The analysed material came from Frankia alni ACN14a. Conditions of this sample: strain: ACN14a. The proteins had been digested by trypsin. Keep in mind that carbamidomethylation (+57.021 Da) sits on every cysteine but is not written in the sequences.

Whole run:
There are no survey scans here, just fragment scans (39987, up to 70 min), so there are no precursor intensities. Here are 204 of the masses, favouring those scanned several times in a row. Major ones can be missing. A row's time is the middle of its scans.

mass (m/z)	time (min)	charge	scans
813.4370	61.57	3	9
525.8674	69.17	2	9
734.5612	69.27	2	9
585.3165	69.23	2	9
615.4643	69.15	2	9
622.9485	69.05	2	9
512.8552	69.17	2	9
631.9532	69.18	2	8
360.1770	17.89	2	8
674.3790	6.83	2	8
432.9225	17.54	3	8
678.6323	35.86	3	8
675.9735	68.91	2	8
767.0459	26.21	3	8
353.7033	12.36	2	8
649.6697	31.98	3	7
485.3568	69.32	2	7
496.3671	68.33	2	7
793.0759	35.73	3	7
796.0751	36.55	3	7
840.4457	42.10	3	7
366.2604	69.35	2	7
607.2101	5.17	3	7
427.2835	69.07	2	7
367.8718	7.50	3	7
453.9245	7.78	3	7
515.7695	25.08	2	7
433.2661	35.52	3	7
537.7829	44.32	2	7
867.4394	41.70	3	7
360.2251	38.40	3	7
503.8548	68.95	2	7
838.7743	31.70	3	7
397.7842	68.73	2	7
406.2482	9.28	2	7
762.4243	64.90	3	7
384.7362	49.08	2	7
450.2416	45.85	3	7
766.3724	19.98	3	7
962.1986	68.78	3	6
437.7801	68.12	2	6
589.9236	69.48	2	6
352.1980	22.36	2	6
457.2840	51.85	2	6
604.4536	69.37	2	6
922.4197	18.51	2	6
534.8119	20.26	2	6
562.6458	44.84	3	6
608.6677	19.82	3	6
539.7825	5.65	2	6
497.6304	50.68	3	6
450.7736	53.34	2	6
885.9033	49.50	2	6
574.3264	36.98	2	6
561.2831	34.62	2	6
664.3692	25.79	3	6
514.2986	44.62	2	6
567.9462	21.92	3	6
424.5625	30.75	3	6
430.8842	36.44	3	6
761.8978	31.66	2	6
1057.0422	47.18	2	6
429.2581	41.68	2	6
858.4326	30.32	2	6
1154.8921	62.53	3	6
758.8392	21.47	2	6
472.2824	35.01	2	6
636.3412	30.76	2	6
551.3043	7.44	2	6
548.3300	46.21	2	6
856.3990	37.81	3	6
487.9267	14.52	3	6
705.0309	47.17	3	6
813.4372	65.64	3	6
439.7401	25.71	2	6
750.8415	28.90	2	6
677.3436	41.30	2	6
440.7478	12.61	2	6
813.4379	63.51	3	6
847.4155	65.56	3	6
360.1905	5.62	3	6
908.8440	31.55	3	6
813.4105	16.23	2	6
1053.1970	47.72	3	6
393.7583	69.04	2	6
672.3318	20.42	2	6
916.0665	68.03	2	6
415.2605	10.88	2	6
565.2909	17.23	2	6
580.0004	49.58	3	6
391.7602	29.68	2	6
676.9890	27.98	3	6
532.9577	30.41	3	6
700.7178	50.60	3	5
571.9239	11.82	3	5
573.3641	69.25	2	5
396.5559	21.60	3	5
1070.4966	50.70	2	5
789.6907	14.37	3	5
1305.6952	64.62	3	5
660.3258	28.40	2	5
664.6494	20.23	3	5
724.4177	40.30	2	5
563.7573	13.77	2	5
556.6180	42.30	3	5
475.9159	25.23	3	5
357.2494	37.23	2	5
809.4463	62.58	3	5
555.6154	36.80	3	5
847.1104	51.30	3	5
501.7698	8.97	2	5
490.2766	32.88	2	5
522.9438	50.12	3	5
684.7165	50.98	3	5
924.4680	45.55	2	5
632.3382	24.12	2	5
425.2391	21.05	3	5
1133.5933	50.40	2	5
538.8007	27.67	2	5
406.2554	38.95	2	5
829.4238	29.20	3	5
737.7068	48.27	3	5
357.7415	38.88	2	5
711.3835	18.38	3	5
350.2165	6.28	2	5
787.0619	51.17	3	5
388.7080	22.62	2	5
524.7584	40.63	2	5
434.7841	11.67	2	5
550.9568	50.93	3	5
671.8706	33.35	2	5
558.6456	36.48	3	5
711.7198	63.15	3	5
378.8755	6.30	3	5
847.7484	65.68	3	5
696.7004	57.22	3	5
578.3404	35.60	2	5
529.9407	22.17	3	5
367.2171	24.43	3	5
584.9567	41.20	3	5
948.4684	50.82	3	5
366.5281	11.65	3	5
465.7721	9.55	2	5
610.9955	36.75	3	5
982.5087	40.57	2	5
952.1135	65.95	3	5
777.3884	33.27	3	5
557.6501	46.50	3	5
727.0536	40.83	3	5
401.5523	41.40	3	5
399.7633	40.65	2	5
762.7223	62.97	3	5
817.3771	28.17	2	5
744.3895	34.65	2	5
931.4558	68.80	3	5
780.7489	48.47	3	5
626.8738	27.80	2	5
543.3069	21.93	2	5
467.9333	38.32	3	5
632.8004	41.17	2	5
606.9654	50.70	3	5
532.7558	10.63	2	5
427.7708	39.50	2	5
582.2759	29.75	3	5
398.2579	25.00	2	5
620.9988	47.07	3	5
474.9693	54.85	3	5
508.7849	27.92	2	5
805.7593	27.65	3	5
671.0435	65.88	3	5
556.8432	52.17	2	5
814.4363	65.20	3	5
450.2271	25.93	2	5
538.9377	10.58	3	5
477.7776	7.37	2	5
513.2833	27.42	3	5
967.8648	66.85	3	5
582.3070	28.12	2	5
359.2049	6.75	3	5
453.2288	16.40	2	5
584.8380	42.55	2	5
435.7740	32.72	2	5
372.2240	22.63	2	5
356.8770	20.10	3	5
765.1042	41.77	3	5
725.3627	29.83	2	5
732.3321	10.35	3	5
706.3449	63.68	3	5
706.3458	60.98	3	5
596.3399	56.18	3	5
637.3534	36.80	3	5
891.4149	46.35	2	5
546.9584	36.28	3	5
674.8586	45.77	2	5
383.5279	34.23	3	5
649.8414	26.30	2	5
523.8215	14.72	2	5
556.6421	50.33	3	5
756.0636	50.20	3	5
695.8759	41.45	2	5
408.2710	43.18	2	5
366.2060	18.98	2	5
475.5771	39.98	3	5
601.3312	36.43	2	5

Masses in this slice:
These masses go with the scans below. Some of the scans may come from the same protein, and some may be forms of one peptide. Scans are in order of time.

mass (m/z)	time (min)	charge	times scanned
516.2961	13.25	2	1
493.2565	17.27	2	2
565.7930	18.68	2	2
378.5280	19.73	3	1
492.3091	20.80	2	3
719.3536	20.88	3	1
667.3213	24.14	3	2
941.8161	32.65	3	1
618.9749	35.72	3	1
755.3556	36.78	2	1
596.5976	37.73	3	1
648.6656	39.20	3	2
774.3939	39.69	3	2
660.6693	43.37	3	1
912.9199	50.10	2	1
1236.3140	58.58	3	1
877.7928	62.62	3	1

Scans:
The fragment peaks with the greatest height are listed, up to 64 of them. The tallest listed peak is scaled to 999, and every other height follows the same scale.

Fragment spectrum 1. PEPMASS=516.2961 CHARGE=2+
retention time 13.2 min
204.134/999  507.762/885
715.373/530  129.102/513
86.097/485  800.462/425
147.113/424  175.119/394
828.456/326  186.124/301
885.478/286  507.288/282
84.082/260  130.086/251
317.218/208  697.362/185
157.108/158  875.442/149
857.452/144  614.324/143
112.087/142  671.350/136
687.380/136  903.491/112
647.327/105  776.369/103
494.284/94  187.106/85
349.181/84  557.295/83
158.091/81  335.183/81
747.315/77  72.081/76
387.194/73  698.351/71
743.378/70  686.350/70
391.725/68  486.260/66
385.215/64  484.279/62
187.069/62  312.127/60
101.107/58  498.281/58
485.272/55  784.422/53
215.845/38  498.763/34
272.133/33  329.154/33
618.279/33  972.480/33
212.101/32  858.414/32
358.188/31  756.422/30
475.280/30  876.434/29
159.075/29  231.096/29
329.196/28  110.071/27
Match: RTEVAGTLGK
ID confidence: confident
Peaks accounted for: y1 147.113 | y2 204.134 | y3 317.218 | y5 475.280 | b3 387.194 | b4 486.260 | b5 557.295 | b6 614.324 | b7 715.373 | b7++ 358.188 | b8 828.456 | b9 885.478 | y1-H2O 129.102 | y1-NH3 130.086 | y2-H2O 186.124 | y2-NH3 187.106 | y8-H2O 756.422 | b7-H2O 697.362 | b7-NH3 698.351 | b7-H2O++ 349.181 | a7 687.380 | a8 800.462 | p-H2O++ 507.288 | GT internal 159.075 | TE internal 231.096 | imm V 72.081 | imm K-NH3 84.082 | imm L/I 86.097 | imm K 101.107 | imm R-NH3 112.087

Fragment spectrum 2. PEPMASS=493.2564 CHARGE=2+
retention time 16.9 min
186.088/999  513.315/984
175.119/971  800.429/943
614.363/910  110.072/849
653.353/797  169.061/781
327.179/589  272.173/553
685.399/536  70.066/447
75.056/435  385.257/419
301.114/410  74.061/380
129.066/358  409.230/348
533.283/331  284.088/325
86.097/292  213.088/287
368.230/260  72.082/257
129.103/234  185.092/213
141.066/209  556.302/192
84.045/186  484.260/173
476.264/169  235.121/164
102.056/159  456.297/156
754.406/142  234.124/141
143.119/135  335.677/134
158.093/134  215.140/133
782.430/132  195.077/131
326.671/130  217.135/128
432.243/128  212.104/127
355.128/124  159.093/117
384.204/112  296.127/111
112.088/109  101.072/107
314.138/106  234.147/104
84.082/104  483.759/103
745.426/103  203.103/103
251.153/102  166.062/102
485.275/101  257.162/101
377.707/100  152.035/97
Match: GQDATGAPLR
ID confidence: confident
Peaks accounted for: y1 175.119 | y3 385.257 | y4 456.297 | y5 513.315 | y5++ 257.162 | y6 614.363 | y7 685.399 | y8 800.429 | b2 186.088 | b3 301.114 | y3-NH3 368.230 | b2-NH3 169.061 | b3-NH3 284.088 | b4-NH3 355.128 | a2 158.093 | GA internal 129.066 | imm P 70.066 | imm T 74.061 | imm Q-NH3 84.045 | imm L/I 86.097 | imm Q 101.072 | imm R-NH3 112.088
Probable co-eluting peptide: ETTPFHPR, charge 2, m/z 492.75; its peaks: y2 272.173 | y3 409.230 | y4 556.302 | y5 653.353 | y6 754.406

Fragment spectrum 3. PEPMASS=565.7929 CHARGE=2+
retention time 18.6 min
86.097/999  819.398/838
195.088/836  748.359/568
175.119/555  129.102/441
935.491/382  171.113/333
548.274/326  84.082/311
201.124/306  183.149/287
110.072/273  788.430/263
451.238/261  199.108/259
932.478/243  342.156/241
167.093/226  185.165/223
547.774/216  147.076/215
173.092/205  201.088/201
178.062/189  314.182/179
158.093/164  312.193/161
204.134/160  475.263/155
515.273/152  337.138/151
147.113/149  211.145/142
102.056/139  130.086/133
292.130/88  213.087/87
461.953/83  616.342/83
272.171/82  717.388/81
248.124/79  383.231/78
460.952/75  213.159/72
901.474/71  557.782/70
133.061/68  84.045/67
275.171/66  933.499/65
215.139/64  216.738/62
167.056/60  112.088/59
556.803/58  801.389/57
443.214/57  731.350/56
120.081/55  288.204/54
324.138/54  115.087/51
Match: TPIAGTDAAASR
ID confidence: confident
Peaks accounted for: y1 175.119 | y5 475.263 | y8 748.359 | y9 819.398 | y10 932.478 | y11++ 515.273 | b2 199.108 | b3 312.193 | b4 383.231 | y1-NH3 158.093 | y9-H2O 801.389 | a2 171.113 | imm L/I 86.097 | imm R-NH3 112.088

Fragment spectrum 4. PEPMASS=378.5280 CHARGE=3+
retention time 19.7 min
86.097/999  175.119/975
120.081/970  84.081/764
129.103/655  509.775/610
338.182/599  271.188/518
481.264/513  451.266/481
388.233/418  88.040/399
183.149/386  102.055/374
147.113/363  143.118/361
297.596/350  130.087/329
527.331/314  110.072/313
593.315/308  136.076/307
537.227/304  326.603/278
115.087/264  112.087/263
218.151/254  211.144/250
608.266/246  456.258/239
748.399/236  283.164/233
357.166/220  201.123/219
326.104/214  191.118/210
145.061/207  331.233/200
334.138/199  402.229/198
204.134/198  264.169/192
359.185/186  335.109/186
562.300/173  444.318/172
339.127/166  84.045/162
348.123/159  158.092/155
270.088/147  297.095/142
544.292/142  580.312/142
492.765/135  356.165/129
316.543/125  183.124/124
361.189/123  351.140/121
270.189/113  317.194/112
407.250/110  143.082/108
Match: DGGRPAELYR
ID confidence: confident
Peaks accounted for: y1 175.119 | y2 338.182 | y3 451.266 | y4 580.312 | y6 748.399 | y8++ 481.264 | y9++ 509.775 | y1-NH3 158.092 | y4-H2O 562.300 | a1 88.040 | a2 145.061 | imm E-H2O 84.045 | imm L/I 86.097 | imm E 102.055 | imm R-NH3 112.087 | imm Y 136.076

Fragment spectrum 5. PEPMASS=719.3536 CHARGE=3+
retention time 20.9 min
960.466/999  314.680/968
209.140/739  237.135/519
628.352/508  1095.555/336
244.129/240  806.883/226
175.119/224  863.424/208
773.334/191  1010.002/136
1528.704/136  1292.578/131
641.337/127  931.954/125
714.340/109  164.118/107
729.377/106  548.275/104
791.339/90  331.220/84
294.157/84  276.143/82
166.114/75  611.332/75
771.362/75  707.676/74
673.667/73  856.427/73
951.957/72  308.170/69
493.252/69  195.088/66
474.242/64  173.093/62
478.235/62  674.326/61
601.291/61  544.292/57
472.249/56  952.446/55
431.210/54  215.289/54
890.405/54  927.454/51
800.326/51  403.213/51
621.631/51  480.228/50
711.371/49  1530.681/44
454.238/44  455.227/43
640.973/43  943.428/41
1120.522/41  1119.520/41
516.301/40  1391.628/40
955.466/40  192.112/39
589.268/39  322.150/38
Match: HVGHLANPELEESDPAERR
ID confidence: confident
Peaks accounted for: y1 175.119 | y2 331.220 | y2++ 166.114 | y5 628.352 | y5++ 314.680 | y8++ 480.228 | y10++ 601.291 | y12++ 714.340 | y13++ 771.362 | y14++ 806.883 | y15++ 863.424 | y16++ 931.954 | y17++ 960.466 | y18++ 1010.002 | y18+++ 673.667 | b2 237.135 | b3 294.157 | b4 431.210 | b5 544.292 | b6++ 308.170 | b7 729.377 | b9 955.466 | b9++ 478.235 | b14 1528.704 | y5-NH3 611.332 | y17-NH3++ 951.957 | b3-H2O 276.143 | b7-H2O 711.371 | a2 209.140 | a5 516.301 | GH internal 195.088 | PAER internal 454.238

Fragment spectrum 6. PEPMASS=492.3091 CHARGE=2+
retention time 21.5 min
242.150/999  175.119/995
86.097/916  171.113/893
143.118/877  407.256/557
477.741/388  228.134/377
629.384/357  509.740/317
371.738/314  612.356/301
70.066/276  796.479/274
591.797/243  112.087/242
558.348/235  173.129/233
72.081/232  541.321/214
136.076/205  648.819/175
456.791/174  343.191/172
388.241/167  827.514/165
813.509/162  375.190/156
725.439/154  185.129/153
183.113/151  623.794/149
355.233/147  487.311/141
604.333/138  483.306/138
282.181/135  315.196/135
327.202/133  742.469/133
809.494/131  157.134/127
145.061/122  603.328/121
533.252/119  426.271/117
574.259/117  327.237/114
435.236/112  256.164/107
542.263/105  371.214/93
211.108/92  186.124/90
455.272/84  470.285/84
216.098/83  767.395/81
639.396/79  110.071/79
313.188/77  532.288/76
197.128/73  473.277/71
Match: AVALAAVGRR
ID confidence: confident
Peaks accounted for: y1 175.119 | y3 388.241 | y4 487.311 | y5 558.348 | y6 629.384 | y6++ 315.196 | y7 742.469 | y7++ 371.738 | y8 813.509 | y8++ 407.256 | y9++ 456.791 | b2 171.113 | b3 242.150 | b4 355.233 | b5 426.271 | b9 809.494 | y3-NH3 371.214 | y4-NH3 470.285 | y5-NH3 541.321 | y6-NH3 612.356 | y7-NH3 725.439 | y8-NH3 796.479 | a2 143.118 | a4 327.237 | p-H2O++ 483.306 | AL-CO internal 157.134 | AL internal 185.129 | AVG internal 228.134 | ALA internal 256.164 | ALAA internal 327.202 | imm V 72.081 | imm L/I 86.097 | imm R-NH3 112.087

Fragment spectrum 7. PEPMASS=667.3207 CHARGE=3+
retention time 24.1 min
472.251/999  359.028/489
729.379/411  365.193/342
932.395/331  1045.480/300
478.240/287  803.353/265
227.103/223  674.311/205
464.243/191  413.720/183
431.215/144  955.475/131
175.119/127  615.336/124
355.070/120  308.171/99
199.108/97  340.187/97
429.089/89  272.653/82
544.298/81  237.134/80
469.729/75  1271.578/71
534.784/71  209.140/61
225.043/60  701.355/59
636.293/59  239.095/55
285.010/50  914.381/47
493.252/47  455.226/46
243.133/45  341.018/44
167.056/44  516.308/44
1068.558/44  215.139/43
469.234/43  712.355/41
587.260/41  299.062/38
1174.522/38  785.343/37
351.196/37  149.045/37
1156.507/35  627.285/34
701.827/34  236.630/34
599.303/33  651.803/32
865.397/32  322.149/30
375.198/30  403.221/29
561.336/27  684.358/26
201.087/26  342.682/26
Compared with scan 5, the neutral mass is about 156.10 Da lighter. Recurring here: that scan's b2, b4, b5, b6++, b7, b9, b9++ and y1. Moved by the same mass, divided by the ion's charge: that scan's y5 to 472.251 (y4 here), y5++ to 236.630 (y4++ here), y12++ to 636.293 (y11++ here).
Match: HVGHLANPELEESDPAER
ID confidence: confident
Peaks accounted for: y1 175.119 | y3 375.198 | y4 472.251 | y4++ 236.630 | y6 674.311 | y7 803.353 | y8 932.395 | y9 1045.480 | y10 1174.522 | y11 1271.578 | y11++ 636.293 | b2 237.134 | b4 431.215 | b5 544.298 | b5++ 272.653 | b6 615.336 | b6++ 308.171 | b7 729.379 | b7++ 365.193 | b8++ 413.720 | b9 955.475 | b9++ 478.240 | b10 1068.558 | b10++ 534.784 | b11++ 599.303 | y4-NH3 455.226 | y7-H2O 785.343 | y8-H2O 914.381 | y10-H2O 1156.507 | y11-H2O++ 627.285 | b7-NH3 712.355 | b9-H2O++ 469.234 | b9-NH3++ 469.729 | a2 209.140 | a4 403.221 | a5 516.308 | PE-CO internal 199.108 | AE internal 201.087 | EL-CO internal 215.139 | PE internal 227.103 | EL internal 243.133 | PEL internal 340.187

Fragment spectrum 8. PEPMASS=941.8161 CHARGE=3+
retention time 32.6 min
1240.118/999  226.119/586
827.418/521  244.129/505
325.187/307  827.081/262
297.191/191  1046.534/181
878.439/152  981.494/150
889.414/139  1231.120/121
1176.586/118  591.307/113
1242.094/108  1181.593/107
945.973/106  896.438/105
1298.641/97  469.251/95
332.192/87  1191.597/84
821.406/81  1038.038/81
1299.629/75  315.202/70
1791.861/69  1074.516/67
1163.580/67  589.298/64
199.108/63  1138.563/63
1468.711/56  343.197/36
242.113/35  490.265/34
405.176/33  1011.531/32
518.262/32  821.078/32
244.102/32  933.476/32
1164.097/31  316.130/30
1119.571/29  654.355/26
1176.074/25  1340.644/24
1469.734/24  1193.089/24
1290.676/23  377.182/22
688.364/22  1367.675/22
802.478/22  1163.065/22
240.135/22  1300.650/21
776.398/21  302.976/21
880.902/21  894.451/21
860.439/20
Match: AATVPGSYLAVSHVTADERAEQVHGAGK via the M+2 peak
ID confidence: confident
Peaks accounted for: y4 332.192 | y5 469.251 | y11 1181.593 | y11++ 591.307 | y13 1367.675 | y14 1468.711 | y17 1791.861 | y17++ 896.438 | y18++ 945.973 | y19++ 981.494 | y20++ 1038.038 | y21++ 1119.571 | y22++ 1163.065 | y23++ 1191.597 | y24++ 1240.118 | b3 244.129 | b4 343.197 | b9 860.439 | y9-H2O 878.439 | y10-NH3++ 518.262 | y11-H2O 1163.580 | y24-H2O++ 1231.120 | b3-H2O 226.119 | b4-H2O 325.187 | b26-H2O++ 1300.650 | a4 315.202 | PGS internal 242.113 | PGSY internal 405.176 | PGSYLA internal 589.298

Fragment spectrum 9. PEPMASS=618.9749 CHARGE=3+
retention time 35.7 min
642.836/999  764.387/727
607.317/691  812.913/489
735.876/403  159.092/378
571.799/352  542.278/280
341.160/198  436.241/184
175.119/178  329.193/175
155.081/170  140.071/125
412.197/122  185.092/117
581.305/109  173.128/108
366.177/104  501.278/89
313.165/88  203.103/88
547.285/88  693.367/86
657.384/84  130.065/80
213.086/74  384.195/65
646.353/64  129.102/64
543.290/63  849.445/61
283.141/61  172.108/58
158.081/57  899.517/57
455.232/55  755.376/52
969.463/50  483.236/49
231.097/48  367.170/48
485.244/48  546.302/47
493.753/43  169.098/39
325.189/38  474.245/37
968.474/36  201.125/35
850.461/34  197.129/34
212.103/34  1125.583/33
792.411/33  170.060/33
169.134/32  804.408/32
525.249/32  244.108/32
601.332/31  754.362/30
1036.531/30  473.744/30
Match: ETPGWAAGVDVDRPSAAR
ID confidence: confident
Peaks accounted for: y1 175.119 | y5 501.278 | y6 657.384 | y6++ 329.193 | y8++ 436.241 | y9++ 493.753 | y10++ 543.290 | y11++ 571.799 | y12++ 607.317 | y13++ 642.836 | y14++ 735.876 | y15++ 764.387 | y16++ 812.913 | y16+++ 542.278 | b2 231.097 | y7-NH3 755.376 | y9-NH3++ 485.244 | b2-H2O 213.086 | a2 203.103 | PG internal 155.081 | PS internal 185.092 | GW internal 244.108 | PGW internal 341.160 | PGWA internal 412.197 | PGWAA internal 483.236 | imm W 159.092

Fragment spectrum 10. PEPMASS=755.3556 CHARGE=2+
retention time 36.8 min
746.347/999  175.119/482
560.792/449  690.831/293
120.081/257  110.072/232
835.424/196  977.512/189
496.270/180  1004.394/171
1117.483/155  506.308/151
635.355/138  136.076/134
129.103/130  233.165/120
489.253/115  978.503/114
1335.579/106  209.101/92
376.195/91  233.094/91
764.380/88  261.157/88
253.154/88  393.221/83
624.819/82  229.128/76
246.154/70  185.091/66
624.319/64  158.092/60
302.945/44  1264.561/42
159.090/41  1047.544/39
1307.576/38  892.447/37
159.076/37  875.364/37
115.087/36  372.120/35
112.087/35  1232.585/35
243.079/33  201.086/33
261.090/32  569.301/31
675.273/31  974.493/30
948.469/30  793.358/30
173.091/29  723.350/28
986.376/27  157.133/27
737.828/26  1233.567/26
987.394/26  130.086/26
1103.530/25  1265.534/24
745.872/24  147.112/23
Match: EMEERAEEIFAR
ID confidence: confident
Peaks accounted for: y1 175.119 | y2 246.154 | y3 393.221 | y4 506.308 | y5 635.355 | y6 764.380 | y7 835.424 | y8++ 496.270 | y9++ 560.792 | y11++ 690.831 | b2 261.090 | b5 675.273 | b7 875.364 | b8 1004.394 | b9 1117.483 | b10 1264.561 | b11 1335.579 | y1-NH3 158.092 | y2-NH3 229.128 | y3-NH3 376.195 | y8-NH3 974.493 | y9-NH3 1103.530 | y10-NH3 1232.585 | b2-H2O 243.079 | b3-H2O 372.120 | b8-H2O 986.376 | a2 233.094 | p-H2O++ 746.347 | AE-CO internal 173.091 | AE internal 201.086 | IF-CO internal 233.165 | IF internal 261.157 | imm R-NH3 112.087 | imm F 120.081

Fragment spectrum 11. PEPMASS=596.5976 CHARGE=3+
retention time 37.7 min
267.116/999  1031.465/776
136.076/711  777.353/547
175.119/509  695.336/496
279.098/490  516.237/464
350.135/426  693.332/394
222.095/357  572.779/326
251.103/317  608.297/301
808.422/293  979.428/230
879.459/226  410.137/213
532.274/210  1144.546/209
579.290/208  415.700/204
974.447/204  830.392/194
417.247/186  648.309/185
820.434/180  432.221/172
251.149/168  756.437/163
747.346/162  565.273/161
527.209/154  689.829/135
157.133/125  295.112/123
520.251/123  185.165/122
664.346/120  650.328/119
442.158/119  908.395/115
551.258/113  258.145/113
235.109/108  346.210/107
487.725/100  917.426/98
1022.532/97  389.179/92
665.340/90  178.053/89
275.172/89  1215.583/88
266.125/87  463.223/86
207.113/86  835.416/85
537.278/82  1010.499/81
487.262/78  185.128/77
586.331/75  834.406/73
Match: MYDYALGGSHNFAADR
ID confidence: confident
Peaks accounted for: y1 175.119 | y4 432.221 | y5 579.290 | y6 693.332 | y7 830.392 | y7++ 415.700 | y8 917.426 | y9 974.447 | y9++ 487.725 | y10 1031.465 | y10++ 516.237 | y11 1144.546 | y11++ 572.779 | y12 1215.583 | y12++ 608.297 | y13++ 689.829 | y14++ 747.346 | b2 295.112 | b3 410.137 | a2 267.116 | AL-CO internal 157.133 | AL internal 185.128 | YA-CO internal 207.113 | YA internal 235.109 | YD-CO internal 251.103 | YD internal 279.098 | DYA internal 350.135 | YDY internal 442.158 | DYAL internal 463.223 | imm Y 136.076
Probable co-eluting peptide: HLPDGQEMAIYDAAQK, charge 3, m/z 596.29; its peaks: b2 251.149 | y2 275.172 | y3 346.210 | y4 417.247 | b5 520.251 | y5 532.274 | b6 648.309 | y6 695.336 | b7 777.353 | y7 808.422 | y8 879.459 | b8 908.395 | b9 979.428 | y9 1010.499

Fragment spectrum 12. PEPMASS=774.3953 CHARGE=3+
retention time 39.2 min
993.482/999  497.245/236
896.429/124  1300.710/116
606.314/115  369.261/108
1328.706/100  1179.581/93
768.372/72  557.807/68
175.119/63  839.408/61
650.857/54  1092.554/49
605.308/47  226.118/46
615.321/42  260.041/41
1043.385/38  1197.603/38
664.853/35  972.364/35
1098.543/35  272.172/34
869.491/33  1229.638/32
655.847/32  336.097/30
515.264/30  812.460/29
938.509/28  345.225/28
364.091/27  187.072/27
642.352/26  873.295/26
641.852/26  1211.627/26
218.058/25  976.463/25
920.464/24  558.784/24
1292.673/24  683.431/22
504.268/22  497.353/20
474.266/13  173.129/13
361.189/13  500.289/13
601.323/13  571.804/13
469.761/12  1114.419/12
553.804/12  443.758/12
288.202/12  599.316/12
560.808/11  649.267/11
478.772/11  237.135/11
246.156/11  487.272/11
Match: RLVKGEEGCLSVPGAYMEVAR
ID confidence: confident
Peaks accounted for: y1 175.119 | y2 246.156 | y3 345.225 | y4 474.266 | y5 605.308 | y6 768.372 | y7 839.408 | y8 896.429 | y9 993.482 | y9++ 497.245 | y10 1092.554 | y11 1179.581 | y12 1292.673 | b3 369.261 | b4 497.353 | b6 683.431 | b7 812.460 | b8 869.491 | b9++ 515.264 | b10++ 571.804 | b11 1229.638 | b11++ 615.321 | b12 1328.706 | b12++ 664.853 | y9-NH3 976.463 | b11-H2O 1211.627 | b11-H2O++ 606.314 | b12-H2O++ 655.847 | a12 1300.710 | GE internal 187.072 | GC internal 218.058 | PGA internal 226.118 | PGAYME internal 649.267

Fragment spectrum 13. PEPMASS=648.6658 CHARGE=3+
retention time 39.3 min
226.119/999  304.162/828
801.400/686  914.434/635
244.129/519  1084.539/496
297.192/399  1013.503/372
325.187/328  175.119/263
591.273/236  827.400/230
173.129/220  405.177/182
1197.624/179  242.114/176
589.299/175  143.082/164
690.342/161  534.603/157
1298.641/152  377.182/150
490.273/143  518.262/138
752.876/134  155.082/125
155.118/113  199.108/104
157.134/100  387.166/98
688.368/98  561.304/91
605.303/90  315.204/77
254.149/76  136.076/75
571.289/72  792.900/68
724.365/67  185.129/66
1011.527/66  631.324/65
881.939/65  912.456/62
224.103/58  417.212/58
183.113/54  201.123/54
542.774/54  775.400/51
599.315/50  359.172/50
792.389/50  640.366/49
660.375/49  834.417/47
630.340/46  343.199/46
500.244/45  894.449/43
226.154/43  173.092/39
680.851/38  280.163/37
Match: AATVPGSYLAVSHVTADER
ID confidence: confident
Peaks accounted for: y1 175.119 | y2 304.162 | y5 591.273 | y6 690.342 | y7 827.400 | y8 914.434 | y9 1013.503 | y10 1084.539 | y10++ 542.774 | y11 1197.624 | y11++ 599.315 | y12++ 680.851 | y13++ 724.365 | y14++ 752.876 | y15++ 801.400 | b2 143.082 | b3 244.129 | b4 343.199 | y15-H2O++ 792.389 | b3-H2O 226.119 | b4-H2O 325.187 | a4 315.204 | PG internal 155.082 | LA-CO internal 157.134 | AT internal 173.092 | TV-CO internal 173.129 | TV-H2O internal 183.113 | LA internal 185.129 | TV internal 201.123 | PGS-H2O internal 224.103 | PGS internal 242.114 | VPG internal 254.149 | PGSY internal 405.177 | PGSYL internal 518.262 | PGSYLA internal 589.299 | imm Y 136.076

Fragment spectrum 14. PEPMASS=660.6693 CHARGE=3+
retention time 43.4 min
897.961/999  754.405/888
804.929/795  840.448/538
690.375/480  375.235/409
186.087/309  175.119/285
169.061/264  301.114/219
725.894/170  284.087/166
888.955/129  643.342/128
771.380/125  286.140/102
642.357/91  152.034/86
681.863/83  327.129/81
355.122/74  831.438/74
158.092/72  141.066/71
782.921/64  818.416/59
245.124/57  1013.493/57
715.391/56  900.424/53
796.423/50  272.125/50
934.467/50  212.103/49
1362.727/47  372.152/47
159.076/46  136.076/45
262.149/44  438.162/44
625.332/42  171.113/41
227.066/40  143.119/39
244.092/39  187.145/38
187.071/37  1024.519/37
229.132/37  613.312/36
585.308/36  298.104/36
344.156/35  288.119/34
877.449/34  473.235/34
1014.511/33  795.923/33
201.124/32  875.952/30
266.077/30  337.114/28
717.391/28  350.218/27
Compared with scan 2, this peptide measures about 994.49 Da heavier. The peaks in common include that scan's b2, b3 and y1. Shifted by that mass, divided by the ion's charge: scan 2's y5++ to 754.405 (y14++ here).
Match: GQDATGAPLRLEGTGYFAR
ID confidence: confident
Peaks accounted for: y1 175.119 | y5 613.312 | y7 771.380 | y8 900.424 | y10++ 585.308 | y12++ 690.375 | y13++ 725.894 | y14++ 754.405 | y15++ 804.929 | y16++ 840.448 | y17++ 897.961 | b2 186.087 | b3 301.114 | b4 372.152 | y2-NH3 229.132 | y12-NH3 1362.727 | y12-NH3++ 681.863 | y15-H2O++ 795.923 | y15-NH3++ 796.423 | y16-H2O++ 831.438 | y17-H2O++ 888.955 | b2-NH3 169.061 | b3-NH3 284.087 | b4-NH3 355.122 | a2 158.092 | a4 344.156 | TG-H2O internal 141.066 | TG internal 159.076 | DA internal 187.071 | QD internal 244.092 | DAT internal 288.119 | imm Y 136.076

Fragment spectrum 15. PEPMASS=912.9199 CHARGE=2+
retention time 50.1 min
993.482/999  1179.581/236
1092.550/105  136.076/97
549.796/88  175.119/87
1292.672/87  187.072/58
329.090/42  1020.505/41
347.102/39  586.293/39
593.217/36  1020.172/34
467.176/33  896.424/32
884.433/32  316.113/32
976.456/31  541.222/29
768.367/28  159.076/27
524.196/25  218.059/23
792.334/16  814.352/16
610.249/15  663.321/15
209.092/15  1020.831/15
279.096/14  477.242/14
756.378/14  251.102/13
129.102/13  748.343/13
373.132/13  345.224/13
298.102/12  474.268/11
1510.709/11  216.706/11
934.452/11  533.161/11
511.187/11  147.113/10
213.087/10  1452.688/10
Relative to scan 12, the neutral mass is about 496.34 Da lighter. Recurring here: that scan's y3, y4, y6, y8, y9, y10, y11 and y12. Shifted by that mass: scan 12's b7 to 316.113 (b3 here).
Match: GEEGCLSVPGAYMEVAR
ID confidence: confident
Peaks accounted for: y1 175.119 | y3 345.224 | y4 474.268 | y6 768.367 | y8 896.424 | y9 993.482 | y10 1092.550 | y11 1179.581 | y12 1292.672 | y13 1452.688 | b2 187.072 | b3 316.113 | b4 373.132 | b5 533.161 | y9-NH3 976.456 | b3-H2O 298.102 | b8-H2O 814.352 | a2 159.076 | GC internal 218.059 | EGC-H2O internal 329.090 | EGC internal 347.102 | imm Y 136.076

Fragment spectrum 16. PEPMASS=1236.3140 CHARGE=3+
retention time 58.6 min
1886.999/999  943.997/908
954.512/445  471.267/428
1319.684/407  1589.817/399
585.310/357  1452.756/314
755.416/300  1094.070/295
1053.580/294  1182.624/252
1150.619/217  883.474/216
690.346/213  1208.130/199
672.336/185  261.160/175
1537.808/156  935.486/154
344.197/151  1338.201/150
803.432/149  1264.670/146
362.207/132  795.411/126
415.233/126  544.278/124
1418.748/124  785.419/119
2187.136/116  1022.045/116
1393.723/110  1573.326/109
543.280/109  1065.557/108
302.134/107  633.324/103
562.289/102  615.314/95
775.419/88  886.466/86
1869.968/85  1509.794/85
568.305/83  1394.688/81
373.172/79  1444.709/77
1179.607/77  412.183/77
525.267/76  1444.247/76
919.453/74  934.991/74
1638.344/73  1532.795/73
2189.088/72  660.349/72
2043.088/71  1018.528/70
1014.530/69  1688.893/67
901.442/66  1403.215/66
Match: FLTAEAGITQFLDLGSGVPTVGNVHEVAQGINPQAR
ID confidence: confident
Peaks accounted for: y4 471.267 | y5 585.310 | y7 755.416 | y8 883.474 | y9 954.512 | y10 1053.580 | y11 1182.624 | y12 1319.684 | y12++ 660.349 | y13 1418.748 | y14 1532.795 | y15 1589.817 | y15++ 795.411 | y16 1688.893 | y18 1886.999 | y18++ 943.997 | y20 2043.088 | y20++ 1022.045 | y21++ 1065.557 | y22 2187.136 | y22++ 1094.070 | y23++ 1150.619 | y24++ 1208.130 | y25++ 1264.670 | y26++ 1338.201 | y28++ 1452.756 | y30++ 1537.808 | y31++ 1573.326 | b2 261.160 | b3 362.207 | b5 562.289 | b6 633.324 | b7 690.346 | b8 803.432 | b11 1179.607 | y18-NH3 1869.968 | y18-H2O++ 934.991 | y18-NH3++ 935.486 | y27-NH3++ 1393.723 | y28-NH3++ 1444.247 | b3-H2O 344.197 | b4-H2O 415.233 | b5-H2O 544.278 | b6-H2O 615.314 | b7-H2O 672.336 | b8-H2O 785.419 | b9-H2O 886.466 | b10-H2O 1014.530 | TAE internal 302.134 | TAEA internal 373.172

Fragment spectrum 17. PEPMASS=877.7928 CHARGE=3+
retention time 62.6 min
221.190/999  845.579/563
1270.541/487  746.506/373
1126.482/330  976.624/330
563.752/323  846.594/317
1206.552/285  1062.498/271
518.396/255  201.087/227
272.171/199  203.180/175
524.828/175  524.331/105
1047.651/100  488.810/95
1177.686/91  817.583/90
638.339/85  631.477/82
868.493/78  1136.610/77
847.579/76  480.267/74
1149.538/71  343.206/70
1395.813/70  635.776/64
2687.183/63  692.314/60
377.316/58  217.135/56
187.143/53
Match: no reliable match

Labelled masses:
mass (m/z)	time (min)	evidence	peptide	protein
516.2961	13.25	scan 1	RTEVAGTLGK	def
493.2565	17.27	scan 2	GQDATGAPLR	def
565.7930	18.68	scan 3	TPIAGTDAAASR	DNA hydrolase (Q0RTB5)
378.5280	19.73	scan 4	DGGRPAELYR	DNA hydrolase (Q0RTB5)
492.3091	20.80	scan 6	AVALAAVGRR	S-adenosyl methyltransferase (Q0RQ83)
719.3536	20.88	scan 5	HVGHLANPELEESDPAERR	def
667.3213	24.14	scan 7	HVGHLANPELEESDPAER	def
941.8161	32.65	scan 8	AATVPGSYLAVSHVTADERAEQVHGAGK via the M+2 peak	S-adenosyl methyltransferase (Q0RQ83)
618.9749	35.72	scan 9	ETPGWAAGVDVDRPSAAR	S-adenosyl methyltransferase (Q0RQ83)
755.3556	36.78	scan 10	EMEERAEEIFAR	def
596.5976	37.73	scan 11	MYDYALGGSHNFAADR	S-adenosyl methyltransferase (Q0RQ83)
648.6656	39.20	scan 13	AATVPGSYLAVSHVTADER	S-adenosyl methyltransferase (Q0RQ83)
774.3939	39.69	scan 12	RLVKGEEGCLSVPGAYMEVAR	def
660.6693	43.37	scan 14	GQDATGAPLRLEGTGYFAR	def
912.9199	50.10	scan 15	GEEGCLSVPGAYMEVAR	def
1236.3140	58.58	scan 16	FLTAEAGITQFLDLGSGVPTVGNVHEVAQGINPQAR	S-adenosyl methyltransferase (Q0RQ83)
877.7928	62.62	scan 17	unassigned	-

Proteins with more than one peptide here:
- Scans 1, 2, 5, 7, 10, 12, 14 and 15: 8 peptides of Peptide deformylase (def, Q0RUN7). These scans cover residues 110-148, 156-174 and 203-224 of its 224 residues.
- Scans 3 and 4: 2 peptides of DNA hydrolase (FRAAL0511, Q0RTB5). These scans cover residues 155-166 and 255-264 of its 283 residues.
- Scans 6, 8, 9, 11, 13 and 16: 6 peptides of S-adenosyl methyltransferase (FRAAL1638, Q0RQ83). These scans cover residues 3-36, 66-101, 180-207 and 263-272 of its 272 residues.